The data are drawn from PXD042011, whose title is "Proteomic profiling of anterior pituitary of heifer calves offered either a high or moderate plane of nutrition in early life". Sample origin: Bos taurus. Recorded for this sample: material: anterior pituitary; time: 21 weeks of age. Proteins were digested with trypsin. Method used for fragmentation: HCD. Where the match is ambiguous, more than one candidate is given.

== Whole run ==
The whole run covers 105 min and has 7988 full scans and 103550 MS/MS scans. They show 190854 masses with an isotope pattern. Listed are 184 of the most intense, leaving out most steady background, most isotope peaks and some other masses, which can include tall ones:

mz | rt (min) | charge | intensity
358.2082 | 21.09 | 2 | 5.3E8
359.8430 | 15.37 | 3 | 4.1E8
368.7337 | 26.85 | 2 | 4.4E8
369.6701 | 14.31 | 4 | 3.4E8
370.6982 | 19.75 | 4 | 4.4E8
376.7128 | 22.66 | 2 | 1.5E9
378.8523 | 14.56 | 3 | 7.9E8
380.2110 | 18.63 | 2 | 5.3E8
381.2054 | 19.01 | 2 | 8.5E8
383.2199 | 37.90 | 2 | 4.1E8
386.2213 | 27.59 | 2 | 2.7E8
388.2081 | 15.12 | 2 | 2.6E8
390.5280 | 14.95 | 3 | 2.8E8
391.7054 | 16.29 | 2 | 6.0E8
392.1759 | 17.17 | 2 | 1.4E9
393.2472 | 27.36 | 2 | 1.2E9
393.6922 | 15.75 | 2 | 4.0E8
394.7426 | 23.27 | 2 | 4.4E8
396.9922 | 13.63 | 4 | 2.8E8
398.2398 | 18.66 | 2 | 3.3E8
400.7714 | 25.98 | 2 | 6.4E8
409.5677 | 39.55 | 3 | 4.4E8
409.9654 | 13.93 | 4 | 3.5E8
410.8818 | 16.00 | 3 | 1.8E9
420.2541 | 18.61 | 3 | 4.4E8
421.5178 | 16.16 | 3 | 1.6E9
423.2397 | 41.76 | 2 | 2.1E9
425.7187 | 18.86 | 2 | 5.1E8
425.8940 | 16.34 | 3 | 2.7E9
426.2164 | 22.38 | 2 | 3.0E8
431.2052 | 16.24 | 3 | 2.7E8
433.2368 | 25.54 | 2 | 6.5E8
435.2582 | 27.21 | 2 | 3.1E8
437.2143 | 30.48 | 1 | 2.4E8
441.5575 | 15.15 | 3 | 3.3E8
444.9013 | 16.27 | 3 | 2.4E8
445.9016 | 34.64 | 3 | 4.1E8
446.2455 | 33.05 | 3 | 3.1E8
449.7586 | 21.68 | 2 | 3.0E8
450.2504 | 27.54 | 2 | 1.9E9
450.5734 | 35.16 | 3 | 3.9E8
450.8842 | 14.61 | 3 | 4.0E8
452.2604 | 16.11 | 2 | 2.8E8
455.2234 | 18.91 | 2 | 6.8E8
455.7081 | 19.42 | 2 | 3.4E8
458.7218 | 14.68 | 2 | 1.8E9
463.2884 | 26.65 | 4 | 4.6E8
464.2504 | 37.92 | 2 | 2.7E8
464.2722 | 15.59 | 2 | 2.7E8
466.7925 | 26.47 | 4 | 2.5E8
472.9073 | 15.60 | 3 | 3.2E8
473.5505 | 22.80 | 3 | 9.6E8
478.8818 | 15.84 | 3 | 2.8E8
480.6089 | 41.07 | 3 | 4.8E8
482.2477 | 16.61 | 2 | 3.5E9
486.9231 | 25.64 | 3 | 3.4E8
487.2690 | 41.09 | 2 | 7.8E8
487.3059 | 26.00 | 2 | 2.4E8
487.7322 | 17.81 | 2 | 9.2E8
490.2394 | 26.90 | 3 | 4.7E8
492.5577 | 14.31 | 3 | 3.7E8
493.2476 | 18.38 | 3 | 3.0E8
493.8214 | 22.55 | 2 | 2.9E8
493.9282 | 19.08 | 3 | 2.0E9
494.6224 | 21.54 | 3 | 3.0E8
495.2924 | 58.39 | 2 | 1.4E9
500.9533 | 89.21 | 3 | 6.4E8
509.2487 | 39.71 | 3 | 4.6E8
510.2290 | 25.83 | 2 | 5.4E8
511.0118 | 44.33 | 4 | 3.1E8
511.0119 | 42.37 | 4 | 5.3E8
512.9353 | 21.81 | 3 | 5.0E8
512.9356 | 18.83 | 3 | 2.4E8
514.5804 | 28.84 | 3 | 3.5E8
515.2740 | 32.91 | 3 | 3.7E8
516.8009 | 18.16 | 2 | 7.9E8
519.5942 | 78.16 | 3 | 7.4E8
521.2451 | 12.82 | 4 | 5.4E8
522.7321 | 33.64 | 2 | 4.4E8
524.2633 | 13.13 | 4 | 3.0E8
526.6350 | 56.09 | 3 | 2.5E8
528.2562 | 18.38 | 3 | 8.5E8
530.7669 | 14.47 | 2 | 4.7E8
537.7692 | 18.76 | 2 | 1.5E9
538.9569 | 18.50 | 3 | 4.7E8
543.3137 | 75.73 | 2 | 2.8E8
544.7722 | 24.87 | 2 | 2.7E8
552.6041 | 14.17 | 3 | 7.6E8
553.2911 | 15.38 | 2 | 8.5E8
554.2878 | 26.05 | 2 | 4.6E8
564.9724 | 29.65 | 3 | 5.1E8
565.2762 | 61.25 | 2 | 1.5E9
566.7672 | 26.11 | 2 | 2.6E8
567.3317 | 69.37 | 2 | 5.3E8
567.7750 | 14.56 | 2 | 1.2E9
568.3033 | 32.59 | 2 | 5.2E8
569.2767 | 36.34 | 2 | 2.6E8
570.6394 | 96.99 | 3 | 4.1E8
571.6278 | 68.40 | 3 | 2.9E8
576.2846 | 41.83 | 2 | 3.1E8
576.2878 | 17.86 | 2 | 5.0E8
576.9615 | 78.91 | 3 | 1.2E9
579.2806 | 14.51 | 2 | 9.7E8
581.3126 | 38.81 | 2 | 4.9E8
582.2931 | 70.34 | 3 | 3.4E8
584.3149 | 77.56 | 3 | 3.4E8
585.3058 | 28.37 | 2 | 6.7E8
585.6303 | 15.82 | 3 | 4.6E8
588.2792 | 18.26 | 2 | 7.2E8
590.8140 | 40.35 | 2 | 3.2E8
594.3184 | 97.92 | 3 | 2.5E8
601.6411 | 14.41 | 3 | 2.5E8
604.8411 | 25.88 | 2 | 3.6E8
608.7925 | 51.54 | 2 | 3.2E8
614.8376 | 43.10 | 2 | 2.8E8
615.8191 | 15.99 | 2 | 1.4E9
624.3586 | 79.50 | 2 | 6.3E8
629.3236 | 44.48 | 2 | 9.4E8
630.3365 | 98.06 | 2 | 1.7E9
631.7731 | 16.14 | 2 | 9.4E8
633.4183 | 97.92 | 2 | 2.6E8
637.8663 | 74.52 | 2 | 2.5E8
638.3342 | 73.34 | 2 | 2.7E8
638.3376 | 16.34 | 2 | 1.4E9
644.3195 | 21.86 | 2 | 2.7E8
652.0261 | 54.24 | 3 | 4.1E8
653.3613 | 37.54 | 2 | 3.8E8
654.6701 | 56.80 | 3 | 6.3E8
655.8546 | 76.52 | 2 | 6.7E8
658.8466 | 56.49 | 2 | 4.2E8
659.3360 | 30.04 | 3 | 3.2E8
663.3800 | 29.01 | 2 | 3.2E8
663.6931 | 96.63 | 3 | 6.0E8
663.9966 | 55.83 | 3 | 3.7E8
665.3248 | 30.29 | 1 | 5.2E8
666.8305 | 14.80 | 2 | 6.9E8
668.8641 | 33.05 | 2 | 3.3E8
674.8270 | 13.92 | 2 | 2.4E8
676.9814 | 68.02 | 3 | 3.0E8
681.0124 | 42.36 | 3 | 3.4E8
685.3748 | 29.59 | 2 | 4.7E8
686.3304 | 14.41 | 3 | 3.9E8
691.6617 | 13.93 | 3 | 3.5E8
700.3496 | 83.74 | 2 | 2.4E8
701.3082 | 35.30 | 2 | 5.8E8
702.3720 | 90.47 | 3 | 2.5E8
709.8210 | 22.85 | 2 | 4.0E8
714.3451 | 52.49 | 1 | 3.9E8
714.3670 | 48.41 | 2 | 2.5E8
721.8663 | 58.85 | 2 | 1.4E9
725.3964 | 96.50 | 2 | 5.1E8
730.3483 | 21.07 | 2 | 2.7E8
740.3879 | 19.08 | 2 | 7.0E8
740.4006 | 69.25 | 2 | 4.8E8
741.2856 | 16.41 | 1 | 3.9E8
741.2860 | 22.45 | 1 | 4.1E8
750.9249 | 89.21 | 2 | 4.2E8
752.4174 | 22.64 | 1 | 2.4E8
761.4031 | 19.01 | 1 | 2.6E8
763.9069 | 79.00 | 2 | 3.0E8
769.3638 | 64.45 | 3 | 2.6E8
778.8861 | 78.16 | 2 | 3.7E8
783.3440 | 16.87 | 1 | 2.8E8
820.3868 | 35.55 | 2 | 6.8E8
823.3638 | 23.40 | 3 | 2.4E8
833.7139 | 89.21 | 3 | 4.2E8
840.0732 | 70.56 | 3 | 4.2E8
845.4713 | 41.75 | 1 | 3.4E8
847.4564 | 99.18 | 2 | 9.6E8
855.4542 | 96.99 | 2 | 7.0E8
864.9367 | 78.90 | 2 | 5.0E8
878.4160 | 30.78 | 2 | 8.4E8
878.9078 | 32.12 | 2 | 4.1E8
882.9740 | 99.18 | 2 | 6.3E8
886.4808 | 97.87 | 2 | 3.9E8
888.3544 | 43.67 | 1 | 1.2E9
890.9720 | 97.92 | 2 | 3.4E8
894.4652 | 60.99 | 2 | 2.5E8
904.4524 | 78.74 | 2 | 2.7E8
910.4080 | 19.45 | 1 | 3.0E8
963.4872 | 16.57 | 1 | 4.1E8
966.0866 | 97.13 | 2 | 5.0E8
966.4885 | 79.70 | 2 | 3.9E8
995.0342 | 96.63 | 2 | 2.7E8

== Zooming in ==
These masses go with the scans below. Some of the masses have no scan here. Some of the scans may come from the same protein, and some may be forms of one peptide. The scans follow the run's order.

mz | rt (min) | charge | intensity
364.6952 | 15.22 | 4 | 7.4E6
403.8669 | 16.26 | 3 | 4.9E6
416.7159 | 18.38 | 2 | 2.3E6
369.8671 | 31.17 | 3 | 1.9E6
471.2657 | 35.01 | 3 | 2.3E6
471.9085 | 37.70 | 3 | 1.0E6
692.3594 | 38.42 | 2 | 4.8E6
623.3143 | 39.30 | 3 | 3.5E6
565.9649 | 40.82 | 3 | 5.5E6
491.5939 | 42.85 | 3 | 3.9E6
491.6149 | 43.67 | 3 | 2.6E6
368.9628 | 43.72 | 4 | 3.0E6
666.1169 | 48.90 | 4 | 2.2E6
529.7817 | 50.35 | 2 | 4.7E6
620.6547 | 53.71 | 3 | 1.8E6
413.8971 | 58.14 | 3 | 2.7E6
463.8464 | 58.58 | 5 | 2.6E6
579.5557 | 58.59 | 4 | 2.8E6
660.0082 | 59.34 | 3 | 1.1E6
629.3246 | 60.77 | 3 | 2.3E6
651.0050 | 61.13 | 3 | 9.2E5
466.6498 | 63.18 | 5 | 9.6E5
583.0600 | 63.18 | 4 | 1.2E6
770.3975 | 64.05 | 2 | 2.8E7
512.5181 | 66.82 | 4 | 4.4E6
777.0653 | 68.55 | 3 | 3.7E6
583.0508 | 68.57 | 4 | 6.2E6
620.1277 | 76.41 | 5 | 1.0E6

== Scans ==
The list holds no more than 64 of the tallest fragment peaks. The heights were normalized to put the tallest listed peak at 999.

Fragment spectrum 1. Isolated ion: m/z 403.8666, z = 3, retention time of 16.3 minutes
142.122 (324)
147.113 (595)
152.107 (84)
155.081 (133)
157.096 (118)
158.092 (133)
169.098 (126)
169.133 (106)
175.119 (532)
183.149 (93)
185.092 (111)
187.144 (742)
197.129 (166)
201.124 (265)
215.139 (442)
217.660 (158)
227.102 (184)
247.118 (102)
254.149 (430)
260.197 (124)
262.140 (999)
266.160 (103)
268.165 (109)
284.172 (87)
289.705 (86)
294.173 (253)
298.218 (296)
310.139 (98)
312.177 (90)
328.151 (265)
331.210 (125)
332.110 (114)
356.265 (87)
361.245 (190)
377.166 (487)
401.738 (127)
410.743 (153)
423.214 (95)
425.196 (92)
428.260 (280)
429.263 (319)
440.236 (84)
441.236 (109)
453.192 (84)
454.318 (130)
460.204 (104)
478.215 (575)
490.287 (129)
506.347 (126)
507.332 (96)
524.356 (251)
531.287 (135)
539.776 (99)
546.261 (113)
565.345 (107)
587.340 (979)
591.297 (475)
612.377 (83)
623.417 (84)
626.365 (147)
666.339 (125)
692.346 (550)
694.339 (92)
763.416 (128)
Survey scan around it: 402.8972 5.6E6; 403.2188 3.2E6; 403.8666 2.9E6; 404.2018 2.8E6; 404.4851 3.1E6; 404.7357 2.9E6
Proposed sequence: MPSMHIQTHK [90%]
Annotation: 147.11 y1, 626.37 y5, 763.42 y6, 266.16 y2-H2O, 539.78 y9++, 284.17 y2
Probable second peptide in the scan: KKVPAVPETLK [z=3] - 260.20 y2, 356.27 b3, 361.25 y3, 490.29 y4, 524.36 b5, 587.34 y5

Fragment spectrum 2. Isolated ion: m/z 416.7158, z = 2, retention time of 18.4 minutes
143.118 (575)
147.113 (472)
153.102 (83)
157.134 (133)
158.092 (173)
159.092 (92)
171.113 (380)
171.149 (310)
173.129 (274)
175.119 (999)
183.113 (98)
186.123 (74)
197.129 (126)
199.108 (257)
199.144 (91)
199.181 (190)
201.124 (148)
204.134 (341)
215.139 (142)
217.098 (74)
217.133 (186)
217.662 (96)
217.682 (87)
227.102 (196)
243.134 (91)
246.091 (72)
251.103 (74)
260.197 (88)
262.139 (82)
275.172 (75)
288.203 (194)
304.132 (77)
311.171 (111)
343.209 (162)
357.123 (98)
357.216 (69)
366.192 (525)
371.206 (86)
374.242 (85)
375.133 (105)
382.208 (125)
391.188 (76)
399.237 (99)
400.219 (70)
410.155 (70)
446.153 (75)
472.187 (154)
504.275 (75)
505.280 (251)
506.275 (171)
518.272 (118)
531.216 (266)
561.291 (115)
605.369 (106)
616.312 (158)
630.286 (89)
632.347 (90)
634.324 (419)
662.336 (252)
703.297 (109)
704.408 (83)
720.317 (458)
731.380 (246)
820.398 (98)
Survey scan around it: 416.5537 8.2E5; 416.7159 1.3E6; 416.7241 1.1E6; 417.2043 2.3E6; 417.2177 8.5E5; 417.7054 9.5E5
Proposed sequence: TPEMNIK [99%]
Annotation: 366.19 y6++, 147.11 y1, 634.32 y5, 171.11 a2, 199.11 b2, 505.28 y4, 731.38 y6, 616.31 y5-H2O, 472.19 internal PEMN, 375.13 internal EMN, 357.12 internal EMN-H2O, 260.20 y2, 374.24 y3, 357.22 y3-NH3

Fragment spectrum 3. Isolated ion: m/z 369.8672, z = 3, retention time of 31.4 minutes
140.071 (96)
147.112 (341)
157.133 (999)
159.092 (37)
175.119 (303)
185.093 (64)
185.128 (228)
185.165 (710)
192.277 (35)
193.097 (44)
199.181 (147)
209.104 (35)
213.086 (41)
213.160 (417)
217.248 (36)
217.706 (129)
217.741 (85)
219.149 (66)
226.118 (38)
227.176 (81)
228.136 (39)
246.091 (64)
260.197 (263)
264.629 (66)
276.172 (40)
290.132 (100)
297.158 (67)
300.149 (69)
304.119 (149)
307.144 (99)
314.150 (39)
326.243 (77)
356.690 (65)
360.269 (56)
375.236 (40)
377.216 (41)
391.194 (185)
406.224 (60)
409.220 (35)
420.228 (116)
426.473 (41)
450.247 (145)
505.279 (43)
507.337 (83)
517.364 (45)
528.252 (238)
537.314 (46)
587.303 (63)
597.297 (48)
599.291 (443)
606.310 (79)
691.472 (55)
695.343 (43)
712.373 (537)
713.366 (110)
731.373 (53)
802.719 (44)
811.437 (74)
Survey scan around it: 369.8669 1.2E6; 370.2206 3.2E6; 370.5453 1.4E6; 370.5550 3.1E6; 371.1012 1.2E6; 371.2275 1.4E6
Against scan 2, this peptide measures about 275.16 Da heavier. Recurring here: that scan's y1, y2, y4 and y6.
Proposed sequence: FKTPEMNIK [70%]
Annotation: 147.11 y1, 260.20 y2, 713.37 y6-H2O, 731.37 y6, 505.28 y4, 377.22 b3, 276.17 b2

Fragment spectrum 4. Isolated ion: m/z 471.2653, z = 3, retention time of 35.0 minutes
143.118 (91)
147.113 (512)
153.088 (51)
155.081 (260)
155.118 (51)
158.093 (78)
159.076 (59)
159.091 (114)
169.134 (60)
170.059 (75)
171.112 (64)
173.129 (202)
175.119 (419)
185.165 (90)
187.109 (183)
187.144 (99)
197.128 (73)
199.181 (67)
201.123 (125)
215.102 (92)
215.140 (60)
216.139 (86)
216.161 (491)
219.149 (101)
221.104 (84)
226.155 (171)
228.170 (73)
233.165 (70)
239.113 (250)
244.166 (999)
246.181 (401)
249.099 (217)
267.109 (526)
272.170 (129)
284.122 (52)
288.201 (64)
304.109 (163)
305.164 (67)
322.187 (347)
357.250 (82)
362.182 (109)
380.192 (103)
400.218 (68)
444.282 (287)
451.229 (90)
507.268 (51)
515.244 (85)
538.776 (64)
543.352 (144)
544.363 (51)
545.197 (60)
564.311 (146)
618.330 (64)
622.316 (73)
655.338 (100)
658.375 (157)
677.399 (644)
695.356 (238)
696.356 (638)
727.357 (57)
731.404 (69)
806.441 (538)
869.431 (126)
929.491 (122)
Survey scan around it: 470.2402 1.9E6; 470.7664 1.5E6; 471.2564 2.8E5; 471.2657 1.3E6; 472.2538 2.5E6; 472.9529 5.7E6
Proposed sequence: GPTVKGDVDVSLPK [99%]
Annotation: 244.17 y2, 147.11 y1, 444.28 y4, 155.08 b2, 226.16 y2-H2O, 658.38 y6, 543.35 y5, 869.43 b9, 929.49 y9, 655.34 b7, 357.25 y3, 400.22 internal VKGD
Probable second peptide in the scan: HELIEFR [z=2] - 175.12 y1, 267.11 b2, 322.19 y2, 380.19 b3, 451.23 y3, 564.31 y4, 622.32 b5, 677.40 y5, 806.44 y6

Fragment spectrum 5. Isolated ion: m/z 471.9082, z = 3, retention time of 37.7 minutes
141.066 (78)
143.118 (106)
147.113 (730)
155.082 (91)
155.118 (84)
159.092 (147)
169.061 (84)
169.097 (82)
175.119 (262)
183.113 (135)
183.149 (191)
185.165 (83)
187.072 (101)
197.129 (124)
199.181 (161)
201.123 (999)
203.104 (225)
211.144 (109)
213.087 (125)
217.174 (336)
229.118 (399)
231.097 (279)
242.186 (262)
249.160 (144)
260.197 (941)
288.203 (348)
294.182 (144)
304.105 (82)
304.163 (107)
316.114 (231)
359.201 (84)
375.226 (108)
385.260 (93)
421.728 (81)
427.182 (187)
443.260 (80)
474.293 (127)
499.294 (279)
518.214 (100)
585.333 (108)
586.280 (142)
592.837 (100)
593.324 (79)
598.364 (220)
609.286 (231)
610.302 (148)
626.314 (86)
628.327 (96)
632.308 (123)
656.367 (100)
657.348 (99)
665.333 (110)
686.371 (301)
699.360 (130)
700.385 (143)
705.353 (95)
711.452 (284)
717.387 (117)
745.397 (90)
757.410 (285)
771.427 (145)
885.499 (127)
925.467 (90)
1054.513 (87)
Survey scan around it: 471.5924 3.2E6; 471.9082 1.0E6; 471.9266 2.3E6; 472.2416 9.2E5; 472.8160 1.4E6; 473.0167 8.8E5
Proposed sequence: VEGDLEAPEVDIK [99%]
Annotation: 201.12 a2, 260.20 y2, 147.11 y1, 229.12 b2, 242.19 y2-H2O, 427.18 internal EAPE, 771.43 y7, 700.39 y6, 474.29 y4, 585.33 y5-H2O, 375.23 y3

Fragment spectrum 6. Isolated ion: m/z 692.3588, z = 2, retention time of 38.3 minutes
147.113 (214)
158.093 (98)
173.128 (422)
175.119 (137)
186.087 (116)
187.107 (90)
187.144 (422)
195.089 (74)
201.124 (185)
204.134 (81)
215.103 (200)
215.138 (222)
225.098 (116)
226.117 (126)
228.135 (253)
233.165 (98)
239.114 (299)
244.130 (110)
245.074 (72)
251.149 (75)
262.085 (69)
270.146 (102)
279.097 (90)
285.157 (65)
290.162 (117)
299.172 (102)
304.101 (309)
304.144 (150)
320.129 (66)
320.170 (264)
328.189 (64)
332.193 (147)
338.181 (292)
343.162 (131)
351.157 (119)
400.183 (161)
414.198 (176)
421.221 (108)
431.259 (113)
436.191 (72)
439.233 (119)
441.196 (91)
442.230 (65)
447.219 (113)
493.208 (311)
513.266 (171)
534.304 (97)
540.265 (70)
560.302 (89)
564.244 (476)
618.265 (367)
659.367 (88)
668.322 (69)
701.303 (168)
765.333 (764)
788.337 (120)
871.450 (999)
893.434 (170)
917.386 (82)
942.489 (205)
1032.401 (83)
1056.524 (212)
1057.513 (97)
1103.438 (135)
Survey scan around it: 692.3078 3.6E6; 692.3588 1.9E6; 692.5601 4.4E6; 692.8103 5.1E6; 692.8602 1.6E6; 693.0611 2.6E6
Proposed sequence: VDINAPDVEVQGK [99%]
Annotation: 871.45 y8, 147.11 y1, 1056.52 y10, 942.49 y9, 215.10 b2, 414.20 internal DINA, 513.27 b5, 332.19 y3, 343.16 internal DIN, 431.26 y4, 299.17 internal INA, 441.20 internal PDVE, 187.11 a2, 560.30 y5, 659.37 y6, 204.13 y2, 540.27 internal PDVEV, 668.32 internal PDVEVQ, 442.23 b4, 285.16 internal VQG, 328.19 b3

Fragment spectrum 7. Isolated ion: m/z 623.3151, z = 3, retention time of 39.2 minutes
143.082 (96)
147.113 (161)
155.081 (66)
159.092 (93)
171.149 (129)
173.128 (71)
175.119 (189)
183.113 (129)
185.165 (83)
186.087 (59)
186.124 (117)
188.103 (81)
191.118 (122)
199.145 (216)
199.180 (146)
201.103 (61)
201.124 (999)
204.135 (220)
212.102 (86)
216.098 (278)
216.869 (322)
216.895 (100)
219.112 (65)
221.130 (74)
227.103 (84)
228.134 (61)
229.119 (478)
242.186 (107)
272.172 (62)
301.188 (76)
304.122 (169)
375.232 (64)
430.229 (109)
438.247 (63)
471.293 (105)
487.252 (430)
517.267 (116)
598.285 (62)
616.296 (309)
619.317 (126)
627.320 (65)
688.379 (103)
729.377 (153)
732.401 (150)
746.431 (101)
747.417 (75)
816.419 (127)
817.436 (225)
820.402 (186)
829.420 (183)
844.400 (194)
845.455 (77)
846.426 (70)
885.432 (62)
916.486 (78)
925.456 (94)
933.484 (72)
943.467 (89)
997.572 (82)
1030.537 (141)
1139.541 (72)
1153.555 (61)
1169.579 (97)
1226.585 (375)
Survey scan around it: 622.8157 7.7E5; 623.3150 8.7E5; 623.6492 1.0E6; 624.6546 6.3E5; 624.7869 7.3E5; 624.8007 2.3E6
Proposed sequence: VEGDLKGPEVDIEGPEGK [99%]
Annotation: 201.12 a2, 229.12 b2, 487.25 y5, 1226.59 y12, 616.30 y6, 204.14 y2, 844.40 y8, 820.40 y16++, 147.11 y1, 729.38 y7, 186.12 y2-H2O, 430.23 y4, 242.19 internal LK, 1169.58 y11, 925.46 b9, 943.47 y9, 227.10 internal PE, 1139.54 b11, 155.08 internal GP, 598.29 y6-H2O

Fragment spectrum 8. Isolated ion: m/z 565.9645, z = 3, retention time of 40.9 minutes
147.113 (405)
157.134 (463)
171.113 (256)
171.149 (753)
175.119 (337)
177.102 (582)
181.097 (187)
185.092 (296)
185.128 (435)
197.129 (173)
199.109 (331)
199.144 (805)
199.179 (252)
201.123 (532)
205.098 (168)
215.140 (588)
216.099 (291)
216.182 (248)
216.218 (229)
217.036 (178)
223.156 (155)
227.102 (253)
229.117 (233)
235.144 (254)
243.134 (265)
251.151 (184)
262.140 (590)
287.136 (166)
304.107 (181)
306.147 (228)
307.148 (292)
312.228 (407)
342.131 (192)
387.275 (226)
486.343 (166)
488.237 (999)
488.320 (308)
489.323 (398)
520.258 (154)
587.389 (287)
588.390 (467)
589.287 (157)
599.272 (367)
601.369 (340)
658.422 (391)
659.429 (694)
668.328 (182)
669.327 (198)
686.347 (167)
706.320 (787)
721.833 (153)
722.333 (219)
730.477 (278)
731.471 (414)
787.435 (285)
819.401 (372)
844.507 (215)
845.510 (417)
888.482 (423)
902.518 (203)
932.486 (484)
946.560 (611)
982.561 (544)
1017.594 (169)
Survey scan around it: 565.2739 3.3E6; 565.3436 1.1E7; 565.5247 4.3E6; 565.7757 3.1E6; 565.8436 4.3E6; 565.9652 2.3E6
Compared with scan 5, the neutral mass is about 282.17 Da heavier. Shared peaks include that scan's b2 and y1. Shifted by that mass: scan 5's y6 to 982.56 (y9 here).
Proposed sequence: VEGDLEAPEVDIKGPK [60%]
Annotation: 982.56 y9, 201.12 a2, 147.11 y1, 229.12 b2
Probable second peptide in the scan: ELTGEDVLVR [z=2] - 175.12 y1, 243.13 b2, 486.34 y4, 601.37 y5, 787.44 y7, 888.48 y8

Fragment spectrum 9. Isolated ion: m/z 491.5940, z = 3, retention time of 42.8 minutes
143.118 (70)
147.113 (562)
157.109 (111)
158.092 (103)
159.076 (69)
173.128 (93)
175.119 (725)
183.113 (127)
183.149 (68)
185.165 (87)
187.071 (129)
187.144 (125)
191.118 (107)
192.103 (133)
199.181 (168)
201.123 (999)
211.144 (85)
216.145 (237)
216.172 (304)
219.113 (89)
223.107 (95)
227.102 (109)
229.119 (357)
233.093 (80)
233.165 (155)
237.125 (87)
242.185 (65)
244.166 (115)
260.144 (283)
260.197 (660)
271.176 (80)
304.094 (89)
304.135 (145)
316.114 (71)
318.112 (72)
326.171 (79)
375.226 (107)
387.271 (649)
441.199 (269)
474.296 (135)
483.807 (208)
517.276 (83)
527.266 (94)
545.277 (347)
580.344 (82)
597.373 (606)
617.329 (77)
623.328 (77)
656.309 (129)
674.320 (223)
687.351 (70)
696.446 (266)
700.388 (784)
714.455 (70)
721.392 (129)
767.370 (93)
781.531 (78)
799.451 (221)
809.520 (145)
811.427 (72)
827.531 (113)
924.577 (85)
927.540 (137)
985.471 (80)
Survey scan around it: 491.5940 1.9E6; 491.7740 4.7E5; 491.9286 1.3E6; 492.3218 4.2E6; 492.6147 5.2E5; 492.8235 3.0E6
Proposed sequence: VEGEMKVPEVDIK [99%]
Annotation: 201.12 a2, 700.39 y6, 260.20 y2, 147.11 y1, 229.12 b2, 441.20 internal PEVD, 674.32 b6, 799.45 y7, 927.54 y8, 474.30 y4, 656.31 b6-H2O, 375.23 y3, 326.17 internal VPE, 318.11 internal GEM, 316.11 internal EGE, 687.35 y12++, 242.19 y2-H2O
Probable second peptide in the scan: RLIVDVIR [z=2] - 175.12 y1, 387.27 y3, 597.37 b5, 714.46 y6, 809.52 b7, 827.53 y7

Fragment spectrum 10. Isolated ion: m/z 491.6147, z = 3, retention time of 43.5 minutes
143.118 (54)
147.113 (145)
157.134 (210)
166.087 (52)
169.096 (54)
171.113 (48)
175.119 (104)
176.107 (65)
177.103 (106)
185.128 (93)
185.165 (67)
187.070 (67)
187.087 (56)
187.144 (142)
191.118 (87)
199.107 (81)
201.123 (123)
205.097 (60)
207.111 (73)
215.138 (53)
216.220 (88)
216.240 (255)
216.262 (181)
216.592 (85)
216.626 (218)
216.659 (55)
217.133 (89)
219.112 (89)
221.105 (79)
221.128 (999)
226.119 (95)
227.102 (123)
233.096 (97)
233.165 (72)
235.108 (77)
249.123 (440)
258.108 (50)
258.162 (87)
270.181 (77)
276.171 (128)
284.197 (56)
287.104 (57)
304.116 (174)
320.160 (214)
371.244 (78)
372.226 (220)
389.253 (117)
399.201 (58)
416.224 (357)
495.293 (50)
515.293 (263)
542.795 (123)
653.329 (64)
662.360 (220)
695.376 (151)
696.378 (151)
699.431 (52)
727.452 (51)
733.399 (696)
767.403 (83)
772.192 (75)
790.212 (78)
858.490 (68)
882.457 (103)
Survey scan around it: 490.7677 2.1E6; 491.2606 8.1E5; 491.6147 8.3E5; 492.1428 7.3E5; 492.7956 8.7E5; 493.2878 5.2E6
Proposed sequence: FKLPEMNIKPQK [90%]
Annotation: 372.23 y3, 147.11 y1, 276.17 b2, 542.80 y9++, 389.25 b3, 258.16 b2-H2O, 371.24 b3-H2O, 858.49 y7, 727.45 y6

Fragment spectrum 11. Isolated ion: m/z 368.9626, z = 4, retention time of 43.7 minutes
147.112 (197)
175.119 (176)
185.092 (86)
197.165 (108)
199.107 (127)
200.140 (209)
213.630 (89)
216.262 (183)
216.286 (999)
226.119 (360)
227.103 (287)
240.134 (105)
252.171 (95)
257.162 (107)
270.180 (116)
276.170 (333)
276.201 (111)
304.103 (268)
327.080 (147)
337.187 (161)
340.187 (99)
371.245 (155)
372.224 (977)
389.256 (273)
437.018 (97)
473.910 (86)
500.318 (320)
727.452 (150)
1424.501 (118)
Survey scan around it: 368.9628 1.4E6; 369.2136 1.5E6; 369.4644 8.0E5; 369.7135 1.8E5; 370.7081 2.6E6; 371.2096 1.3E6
The same neutral mass as scan 10, in a different charge state and at about the same time. Shared peaks include scan 10's b2, b3, y1, y3 and y6.
Proposed sequence: FKLPEMNIKPQK [99%]
Annotation: 372.22 y3, 276.17 b2, 500.32 y4, 389.26 b3, 147.11 y1, 371.25 b3-H2O, 727.45 y6, 257.16 y2-H2O, 340.19 internal LPE

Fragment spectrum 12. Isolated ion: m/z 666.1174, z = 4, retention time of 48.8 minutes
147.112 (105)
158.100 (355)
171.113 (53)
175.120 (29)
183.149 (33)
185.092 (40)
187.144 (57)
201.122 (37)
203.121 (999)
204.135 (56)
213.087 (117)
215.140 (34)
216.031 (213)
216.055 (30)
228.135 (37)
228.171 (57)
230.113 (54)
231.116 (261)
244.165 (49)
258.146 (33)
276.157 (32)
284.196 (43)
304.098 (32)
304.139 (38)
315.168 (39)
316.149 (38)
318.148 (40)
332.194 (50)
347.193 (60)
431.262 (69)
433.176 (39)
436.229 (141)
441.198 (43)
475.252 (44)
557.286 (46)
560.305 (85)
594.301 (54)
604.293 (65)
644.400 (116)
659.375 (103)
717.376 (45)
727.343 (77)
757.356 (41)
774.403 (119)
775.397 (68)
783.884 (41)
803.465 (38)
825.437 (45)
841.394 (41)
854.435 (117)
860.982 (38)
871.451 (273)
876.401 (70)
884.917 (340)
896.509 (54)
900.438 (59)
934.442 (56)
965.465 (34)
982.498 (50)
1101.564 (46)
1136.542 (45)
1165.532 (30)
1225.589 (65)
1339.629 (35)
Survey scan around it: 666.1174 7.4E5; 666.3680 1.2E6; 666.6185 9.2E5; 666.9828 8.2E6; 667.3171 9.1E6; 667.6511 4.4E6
Relative to scan 6, this peptide measures about 1277.74 Da heavier. Recurring here: scan 6's y1, y2, y3, y4, y5, y6 and y8.
Proposed sequence: VKKPDLDVTGPKVDINAPDVEVQGK [90%]
Annotation: 871.45 y8, 436.23 y8++, 774.40 y7, 854.44 y8-NH3, 147.11 y1, 659.38 y6, 560.31 y5, 431.26 y4, 228.17 b2, 204.14 y2, 332.19 y3, 982.50 y19-NH3++, 441.20 internal PDLD, 315.17 y3-NH3, 803.47 b15++, 316.15 internal DVT, 258.15 internal VTG

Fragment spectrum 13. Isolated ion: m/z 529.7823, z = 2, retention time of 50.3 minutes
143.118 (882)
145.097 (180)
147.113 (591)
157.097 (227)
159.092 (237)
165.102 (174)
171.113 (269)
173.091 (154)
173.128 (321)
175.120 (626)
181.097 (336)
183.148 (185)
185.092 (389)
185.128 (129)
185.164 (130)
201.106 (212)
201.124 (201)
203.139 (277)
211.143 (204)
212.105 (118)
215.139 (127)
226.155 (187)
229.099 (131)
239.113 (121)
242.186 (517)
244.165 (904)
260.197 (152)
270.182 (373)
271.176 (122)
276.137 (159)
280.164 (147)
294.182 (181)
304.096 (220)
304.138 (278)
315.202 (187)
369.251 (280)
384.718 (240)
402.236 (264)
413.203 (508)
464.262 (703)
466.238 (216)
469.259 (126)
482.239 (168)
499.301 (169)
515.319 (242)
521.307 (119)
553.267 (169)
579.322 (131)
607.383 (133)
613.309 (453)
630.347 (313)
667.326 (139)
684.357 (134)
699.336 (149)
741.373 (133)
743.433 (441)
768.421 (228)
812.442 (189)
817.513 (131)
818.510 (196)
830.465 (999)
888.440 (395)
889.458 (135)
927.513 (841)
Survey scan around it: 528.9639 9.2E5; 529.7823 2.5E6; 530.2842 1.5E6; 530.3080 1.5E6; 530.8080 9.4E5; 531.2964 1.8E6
Proposed sequence: MPSLDISAPK [99%]
Annotation: 830.47 y8, 244.17 y2, 927.51 y9, 464.26 y9++, 147.11 y1, 413.20 internal PSLD, 613.31 y6-NH3, 743.43 y7, 630.35 y6, 402.24 y4, 515.32 y5, 201.11 a2, 812.44 y8-H2O, 315.20 y3, 226.16 y2-H2O, 229.10 b2

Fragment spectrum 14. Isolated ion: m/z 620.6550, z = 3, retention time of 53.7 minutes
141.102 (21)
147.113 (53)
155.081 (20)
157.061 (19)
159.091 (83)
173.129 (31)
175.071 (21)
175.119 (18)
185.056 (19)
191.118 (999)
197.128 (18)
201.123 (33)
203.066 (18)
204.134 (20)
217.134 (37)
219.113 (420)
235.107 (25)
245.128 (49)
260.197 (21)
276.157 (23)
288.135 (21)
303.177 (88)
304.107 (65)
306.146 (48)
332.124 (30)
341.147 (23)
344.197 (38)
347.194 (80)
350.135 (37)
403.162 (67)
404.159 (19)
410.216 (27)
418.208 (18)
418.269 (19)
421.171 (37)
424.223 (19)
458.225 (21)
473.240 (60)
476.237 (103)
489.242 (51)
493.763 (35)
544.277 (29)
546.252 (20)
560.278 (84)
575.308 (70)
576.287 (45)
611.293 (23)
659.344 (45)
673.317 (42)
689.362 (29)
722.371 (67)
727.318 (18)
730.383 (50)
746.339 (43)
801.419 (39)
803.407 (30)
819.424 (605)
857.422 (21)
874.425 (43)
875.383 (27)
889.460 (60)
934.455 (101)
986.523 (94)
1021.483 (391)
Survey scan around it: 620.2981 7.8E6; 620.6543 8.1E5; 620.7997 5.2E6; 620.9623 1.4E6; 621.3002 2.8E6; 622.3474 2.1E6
Proposed sequence: KQGFDLNAPGGEIDASLK [90%]
Annotation: 986.52 y10, 889.46 y9, 147.11 y1, 576.29 b5, 874.43 b8, 493.76 y10++, 201.12 y4-NH3++, 803.41 b7, 689.36 b6, 260.20 y2, 857.42 b17++, 418.27 y4
Probable second peptide in the scan: AFSDPFVEAEK [z=2] - 219.11 b2, 276.16 y2, 306.15 b3, 347.19 y3, 421.17 b4, 476.24 y4, 575.31 y5, 722.37 y6, 819.42 y7, 934.46 y8, 1021.48 y9

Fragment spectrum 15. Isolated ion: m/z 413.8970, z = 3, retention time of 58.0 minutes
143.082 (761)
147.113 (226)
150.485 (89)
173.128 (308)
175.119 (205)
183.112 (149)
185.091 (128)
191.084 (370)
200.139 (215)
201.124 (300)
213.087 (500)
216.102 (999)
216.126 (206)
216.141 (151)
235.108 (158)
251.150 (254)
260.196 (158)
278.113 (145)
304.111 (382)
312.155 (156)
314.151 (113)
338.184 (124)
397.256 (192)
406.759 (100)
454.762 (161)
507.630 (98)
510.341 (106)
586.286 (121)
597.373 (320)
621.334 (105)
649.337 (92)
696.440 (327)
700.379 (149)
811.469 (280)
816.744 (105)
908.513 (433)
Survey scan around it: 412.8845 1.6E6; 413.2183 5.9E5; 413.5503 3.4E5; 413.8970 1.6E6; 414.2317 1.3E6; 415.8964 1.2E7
Proposed sequence: ISMPDVSLHLK [99%]
Annotation: 908.51 y8, 696.44 y6, 597.37 y5, 173.13 a2, 201.12 b2, 811.47 y7, 147.11 y1, 397.26 y3, 454.76 y8++, 260.20 y2, 312.16 internal PDV, 183.11 b2-H2O, 338.18 internal SLH, 314.15 b3-H2O, 510.34 y4

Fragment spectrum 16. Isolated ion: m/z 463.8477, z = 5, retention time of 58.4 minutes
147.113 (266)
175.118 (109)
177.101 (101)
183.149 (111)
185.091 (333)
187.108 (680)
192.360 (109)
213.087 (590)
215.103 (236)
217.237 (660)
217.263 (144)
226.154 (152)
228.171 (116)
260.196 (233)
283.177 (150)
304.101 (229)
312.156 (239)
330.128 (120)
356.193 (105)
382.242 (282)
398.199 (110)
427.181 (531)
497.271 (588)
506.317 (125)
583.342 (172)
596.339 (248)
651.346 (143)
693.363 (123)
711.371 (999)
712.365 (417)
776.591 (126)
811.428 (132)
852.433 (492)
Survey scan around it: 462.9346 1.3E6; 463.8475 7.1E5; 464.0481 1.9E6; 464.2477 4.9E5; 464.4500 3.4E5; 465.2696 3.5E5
Proposed sequence: GPKVDVDVPDVDVKGPDWHLK [90%]
Annotation: 711.37 b7, 497.27 b5, 427.18 internal DVPD, 852.43 y7, 382.24 b4, 147.11 y1, 596.34 b6, 312.16 internal DVP, 260.20 y2, 583.34 y4, 283.18 b3, 693.36 b7-H2O, 330.13 internal DVD, 356.19 b7++

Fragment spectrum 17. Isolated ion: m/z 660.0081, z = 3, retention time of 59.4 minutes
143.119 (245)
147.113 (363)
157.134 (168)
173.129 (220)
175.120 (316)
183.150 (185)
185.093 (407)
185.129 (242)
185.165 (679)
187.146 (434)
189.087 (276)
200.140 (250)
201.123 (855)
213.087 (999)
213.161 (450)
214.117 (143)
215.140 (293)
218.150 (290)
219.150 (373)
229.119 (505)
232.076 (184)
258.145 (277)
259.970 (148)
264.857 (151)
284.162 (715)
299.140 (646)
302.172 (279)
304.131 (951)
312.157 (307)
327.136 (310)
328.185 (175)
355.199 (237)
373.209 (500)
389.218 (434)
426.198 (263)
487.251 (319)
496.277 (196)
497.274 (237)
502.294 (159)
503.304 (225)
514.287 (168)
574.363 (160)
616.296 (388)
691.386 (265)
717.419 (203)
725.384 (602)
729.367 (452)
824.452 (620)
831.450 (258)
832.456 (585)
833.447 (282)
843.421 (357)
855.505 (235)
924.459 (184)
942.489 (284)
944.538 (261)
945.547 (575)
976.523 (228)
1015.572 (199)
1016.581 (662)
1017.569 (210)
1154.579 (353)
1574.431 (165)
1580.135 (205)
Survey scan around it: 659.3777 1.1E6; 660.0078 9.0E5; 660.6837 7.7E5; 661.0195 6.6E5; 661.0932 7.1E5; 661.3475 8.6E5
Proposed sequence: GPKVDIDVPDVNIEGPDAK [99%]
Annotation: 201.12 y2-NH3, 824.45 b8, 725.38 b7, 616.30 y6, 147.11 y1, 843.42 y8, 1154.58 y11, 487.25 y5, 312.16 internal DVP, 218.15 y2, 942.49 y9, 426.20 internal PDVN, 200.14 y2-H2O, 497.27 b5, 328.19 internal VDI
Probable second peptide in the scan: TSIAIDTIINQK [z=2] - 189.09 b2, 302.17 b3, 373.21 b4, 389.22 y3, 944.54 y8

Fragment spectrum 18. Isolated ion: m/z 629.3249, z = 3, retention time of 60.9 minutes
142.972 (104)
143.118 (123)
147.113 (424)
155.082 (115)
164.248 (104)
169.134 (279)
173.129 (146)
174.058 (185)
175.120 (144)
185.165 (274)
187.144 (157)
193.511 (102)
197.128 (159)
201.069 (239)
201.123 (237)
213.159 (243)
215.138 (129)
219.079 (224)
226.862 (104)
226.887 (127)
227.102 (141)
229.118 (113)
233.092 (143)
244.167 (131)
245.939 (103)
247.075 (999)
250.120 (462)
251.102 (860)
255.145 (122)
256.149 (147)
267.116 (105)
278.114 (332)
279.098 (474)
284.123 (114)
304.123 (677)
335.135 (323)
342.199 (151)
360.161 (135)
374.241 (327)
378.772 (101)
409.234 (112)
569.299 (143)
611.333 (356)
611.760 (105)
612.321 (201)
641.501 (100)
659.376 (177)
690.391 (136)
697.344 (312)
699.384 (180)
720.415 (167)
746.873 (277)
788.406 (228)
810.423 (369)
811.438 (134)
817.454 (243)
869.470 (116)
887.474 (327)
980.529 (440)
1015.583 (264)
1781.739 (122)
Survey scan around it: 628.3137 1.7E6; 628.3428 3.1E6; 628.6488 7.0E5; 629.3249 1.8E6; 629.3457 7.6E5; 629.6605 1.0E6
Proposed sequence: MDIEGPEVKVEGLDGGLK [99%]
Annotation: 247.08 b2, 147.11 y1, 374.24 y4, 887.47 y9, 1015.58 y10, 788.41 y8, 219.08 a2, 699.38 y14++, 659.38 y7, 690.39 y14-H2O++, 360.16 b3, 811.44 y16-H2O++, 869.47 y9-H2O, 284.12 internal EGP

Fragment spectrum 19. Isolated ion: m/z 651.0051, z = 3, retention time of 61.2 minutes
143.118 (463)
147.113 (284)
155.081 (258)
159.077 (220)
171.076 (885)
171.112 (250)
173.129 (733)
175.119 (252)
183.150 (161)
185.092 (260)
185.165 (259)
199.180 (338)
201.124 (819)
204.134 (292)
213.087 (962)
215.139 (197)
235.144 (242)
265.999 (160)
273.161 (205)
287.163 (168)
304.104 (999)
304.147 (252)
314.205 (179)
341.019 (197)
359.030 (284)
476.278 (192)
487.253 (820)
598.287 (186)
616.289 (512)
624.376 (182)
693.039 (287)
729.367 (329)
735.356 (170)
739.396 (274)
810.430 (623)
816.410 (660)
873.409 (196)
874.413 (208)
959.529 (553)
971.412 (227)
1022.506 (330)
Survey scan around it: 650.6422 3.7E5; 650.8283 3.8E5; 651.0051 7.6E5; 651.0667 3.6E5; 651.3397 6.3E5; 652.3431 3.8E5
Proposed sequence: GPKLDIDAPDISIEGPEGK [99%]
Annotation: 487.25 y5, 816.41 y8, 810.43 b8, 616.29 y6, 1022.51 b10, 729.37 y7, 204.13 y2, 147.11 y1, 739.40 b7, 155.08 b2, 598.29 y6-H2O, 624.38 b6, 314.21 internal ISI

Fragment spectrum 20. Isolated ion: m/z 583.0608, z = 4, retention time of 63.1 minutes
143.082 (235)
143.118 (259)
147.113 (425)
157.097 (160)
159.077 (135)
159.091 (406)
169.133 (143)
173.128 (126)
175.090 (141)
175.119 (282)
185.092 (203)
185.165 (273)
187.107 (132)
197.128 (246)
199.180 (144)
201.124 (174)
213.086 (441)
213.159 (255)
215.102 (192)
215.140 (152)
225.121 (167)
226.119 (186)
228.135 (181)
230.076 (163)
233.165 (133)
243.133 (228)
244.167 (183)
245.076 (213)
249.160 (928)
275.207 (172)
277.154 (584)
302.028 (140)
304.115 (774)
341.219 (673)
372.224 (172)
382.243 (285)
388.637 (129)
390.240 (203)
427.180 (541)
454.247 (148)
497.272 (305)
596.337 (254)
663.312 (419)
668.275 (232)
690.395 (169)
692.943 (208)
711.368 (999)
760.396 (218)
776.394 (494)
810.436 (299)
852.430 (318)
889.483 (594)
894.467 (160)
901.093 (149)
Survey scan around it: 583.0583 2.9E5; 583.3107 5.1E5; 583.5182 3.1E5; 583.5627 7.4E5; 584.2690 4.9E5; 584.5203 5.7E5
Proposed sequence: GPKVDVDVPDVDIKGPDWHLK [90%]
Annotation: 711.37 b7, 889.48 b9-H2O, 427.18 internal DVPD, 147.11 y1, 159.09 imm W, 852.43 y7, 497.27 b5, 810.44 b8, 382.24 b4, 596.34 b6, 760.40 y13++, 454.25 b9++

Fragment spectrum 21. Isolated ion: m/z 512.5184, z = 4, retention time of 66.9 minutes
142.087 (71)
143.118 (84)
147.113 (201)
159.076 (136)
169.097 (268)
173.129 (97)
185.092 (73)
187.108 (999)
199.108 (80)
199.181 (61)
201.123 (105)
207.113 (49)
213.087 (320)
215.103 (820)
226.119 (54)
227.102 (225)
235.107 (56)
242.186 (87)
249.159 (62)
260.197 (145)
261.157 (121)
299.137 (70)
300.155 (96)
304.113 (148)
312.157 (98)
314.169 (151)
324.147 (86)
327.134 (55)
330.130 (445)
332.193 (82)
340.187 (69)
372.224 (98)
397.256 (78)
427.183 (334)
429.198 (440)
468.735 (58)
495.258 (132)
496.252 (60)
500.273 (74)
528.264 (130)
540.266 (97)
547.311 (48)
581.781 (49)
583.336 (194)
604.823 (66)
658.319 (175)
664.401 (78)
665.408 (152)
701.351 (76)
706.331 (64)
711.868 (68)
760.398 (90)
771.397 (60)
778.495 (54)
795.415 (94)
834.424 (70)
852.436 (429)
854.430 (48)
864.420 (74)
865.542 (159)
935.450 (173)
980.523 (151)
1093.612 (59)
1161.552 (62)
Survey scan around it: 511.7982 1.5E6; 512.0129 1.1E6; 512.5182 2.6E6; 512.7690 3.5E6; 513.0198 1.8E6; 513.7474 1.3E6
Relative to scan 20, this peptide measures about 282.17 Da lighter. Shared peaks include that scan's y1, y7 and y13++. Shifted by that mass: that scan's b5 to 215.10 (b2 here), b6 to 314.17 (b3 here), b7 to 429.20 (b4 here), b8 to 528.26 (b5 here).
Proposed sequence: VDVDVPDVDIKGPDWHLK [99%]
Annotation: 187.11 a2, 215.10 b2, 330.13 internal DVD, 429.20 b4, 852.44 y7, 427.18 internal DVPD, 213.09 internal PD, 147.11 y1, 583.34 y4, 314.17 b3, 980.52 y8, 260.20 y2, 528.26 b5, 312.16 internal DVP, 540.27 internal PDVDI, 795.42 y6, 760.40 y13++, 242.19 y2-H2O, 324.15 internal WH, 397.26 y3, 500.27 a5, 185.09 internal PD-CO, 834.42 y7-H2O, 711.87 y12++, 604.82 y10++, 1093.61 y9, 547.31 y9++
Probable second peptide in the scan: RHPYFYAPELLYYANK [z=4] - 261.16 y2, 332.19 y3, 495.26 y4, 658.32 y5, 701.35 b5, 864.42 b6, 935.45 b7, 1161.55 b9

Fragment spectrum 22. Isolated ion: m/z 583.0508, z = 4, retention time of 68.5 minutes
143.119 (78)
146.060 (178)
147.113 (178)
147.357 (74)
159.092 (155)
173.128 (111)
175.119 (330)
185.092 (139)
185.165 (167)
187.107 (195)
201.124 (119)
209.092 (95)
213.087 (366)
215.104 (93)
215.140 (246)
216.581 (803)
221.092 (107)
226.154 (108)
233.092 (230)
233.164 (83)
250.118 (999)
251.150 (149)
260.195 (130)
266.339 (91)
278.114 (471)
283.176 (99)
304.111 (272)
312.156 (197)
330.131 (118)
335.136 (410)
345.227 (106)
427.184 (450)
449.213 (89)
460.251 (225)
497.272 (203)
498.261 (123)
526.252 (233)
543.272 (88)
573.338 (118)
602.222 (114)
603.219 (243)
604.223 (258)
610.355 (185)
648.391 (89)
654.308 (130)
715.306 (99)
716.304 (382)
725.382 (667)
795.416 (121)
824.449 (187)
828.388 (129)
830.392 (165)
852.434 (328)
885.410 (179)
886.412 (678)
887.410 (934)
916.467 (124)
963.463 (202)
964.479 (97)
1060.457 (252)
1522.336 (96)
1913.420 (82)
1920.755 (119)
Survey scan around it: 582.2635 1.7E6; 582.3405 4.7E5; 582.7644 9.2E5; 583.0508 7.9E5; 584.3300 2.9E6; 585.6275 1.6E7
Proposed sequence: GPKVDIDVPDVDVQGPDWHLK [90%]
Annotation: 725.38 b7, 852.43 y7, 497.27 b5, 963.46 y8-NH3, 824.45 b8, 610.36 b6, 147.11 y1, 159.09 imm W, 260.20 y2, 795.42 y6, 283.18 b3

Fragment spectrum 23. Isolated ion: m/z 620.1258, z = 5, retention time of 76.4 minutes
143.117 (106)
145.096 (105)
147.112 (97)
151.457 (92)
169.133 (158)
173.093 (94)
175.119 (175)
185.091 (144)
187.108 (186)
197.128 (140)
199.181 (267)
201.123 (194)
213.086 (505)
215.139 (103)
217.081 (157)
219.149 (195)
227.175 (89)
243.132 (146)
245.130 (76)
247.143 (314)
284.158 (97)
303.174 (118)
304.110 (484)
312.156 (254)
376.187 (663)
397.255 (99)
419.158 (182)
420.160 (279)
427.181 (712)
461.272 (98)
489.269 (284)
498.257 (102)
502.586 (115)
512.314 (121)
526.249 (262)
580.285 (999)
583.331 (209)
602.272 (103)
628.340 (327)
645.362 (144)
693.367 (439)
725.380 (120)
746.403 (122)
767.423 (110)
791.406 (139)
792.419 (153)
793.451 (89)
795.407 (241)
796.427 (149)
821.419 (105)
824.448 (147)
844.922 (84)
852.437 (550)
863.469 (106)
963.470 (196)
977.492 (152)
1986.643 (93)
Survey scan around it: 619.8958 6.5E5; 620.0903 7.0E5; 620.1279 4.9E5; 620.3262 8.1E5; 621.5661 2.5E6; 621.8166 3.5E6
Proposed sequence: VPDVDIKGPKVDIDVPDVDVQGPDWHLK with an M+1 precursor [90%]
Annotation: 427.18 internal PDVD, 852.44 y7, 526.25 b5, 312.16 b3, 795.41 y6, 583.33 y4, 963.47 y8-NH3, 169.13 a2, 824.45 b8, 197.13 b2, 746.40 b14++, 502.59 y13+++, 767.42 b7, 498.26 a5, 397.26 y3, 284.16 a3, 147.11 y1

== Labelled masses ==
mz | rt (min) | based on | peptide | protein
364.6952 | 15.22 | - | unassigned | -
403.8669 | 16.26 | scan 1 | MPSMHIQTHK | AHNAK
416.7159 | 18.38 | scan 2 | TPEMNIK | AHNAK
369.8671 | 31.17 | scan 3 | FKTPEMNIK (uncertain) | AHNAK, if the peptide is right
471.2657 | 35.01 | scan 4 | GPTVKGDVDVSLPK | AHNAK
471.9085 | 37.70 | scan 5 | VEGDLEAPEVDIK | AHNAK
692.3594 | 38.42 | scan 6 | VDINAPDVEVQGK | AHNAK
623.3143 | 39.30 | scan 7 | VEGDLKGPEVDIEGPEGK | AHNAK
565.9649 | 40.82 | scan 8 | VEGDLEAPEVDIKGPK (uncertain) | AHNAK, if the peptide is right
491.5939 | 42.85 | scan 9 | VEGEMKVPEVDIK | AHNAK
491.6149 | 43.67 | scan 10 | FKLPEMNIKPQK | AHNAK
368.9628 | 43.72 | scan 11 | FKLPEMNIKPQK | AHNAK
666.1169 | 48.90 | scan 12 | VKKPDLDVTGPKVDINAPDVEVQGK | AHNAK
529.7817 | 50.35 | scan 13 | MPSLDISAPK | AHNAK
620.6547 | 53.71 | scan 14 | KQGFDLNAPGGEIDASLK | AHNAK
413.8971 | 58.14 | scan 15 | ISMPDVSLHLK | AHNAK
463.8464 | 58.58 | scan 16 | GPKVDVDVPDVDVKGPDWHLK | AHNAK
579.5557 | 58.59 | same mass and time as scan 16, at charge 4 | GPKVDVDVPDVDVKGPDWHLK | AHNAK
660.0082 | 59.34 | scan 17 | GPKVDIDVPDVNIEGPDAK | AHNAK
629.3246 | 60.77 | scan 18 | MDIEGPEVKVEGLDGGLK | AHNAK
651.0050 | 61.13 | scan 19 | GPKLDIDAPDISIEGPEGK | AHNAK
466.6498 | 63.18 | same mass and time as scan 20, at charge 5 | GPKVDVDVPDVDIKGPDWHLK | AHNAK
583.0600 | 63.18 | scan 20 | GPKVDVDVPDVDIKGPDWHLK | AHNAK
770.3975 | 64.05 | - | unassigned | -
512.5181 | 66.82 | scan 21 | VDVDVPDVDIKGPDWHLK | AHNAK
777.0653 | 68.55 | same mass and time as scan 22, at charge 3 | GPKVDIDVPDVDVQGPDWHLK | AHNAK
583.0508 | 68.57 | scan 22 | GPKVDIDVPDVDVQGPDWHLK | AHNAK
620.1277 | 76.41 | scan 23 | VPDVDIKGPKVDIDVPDVDVQGPDWHLK with an M+1 precursor | AHNAK

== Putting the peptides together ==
- Scans 1, 2, 4, 5, 6, 7, 9, 10, 11, 12, 13, 14, 15, 16, 17, 18, 19, 20, 21, 22 and 23: 20 peptides of AHNAK nucleoprotein (AHNAK, A0A3Q1NE82). These scans cover residues 1235-1255, 1484-1511, 1592-1605, 1697-1719, 1827-1836, 1949-1969, 2528-2540, 2912-2924, 2979-2997, 3005-3011, 3169-3193, 3306-3323, 4165-4183, 4226-4243, 4648-4657 and 4783-4800 of its 5640 residues. Scans 3 and 8 may belong here too.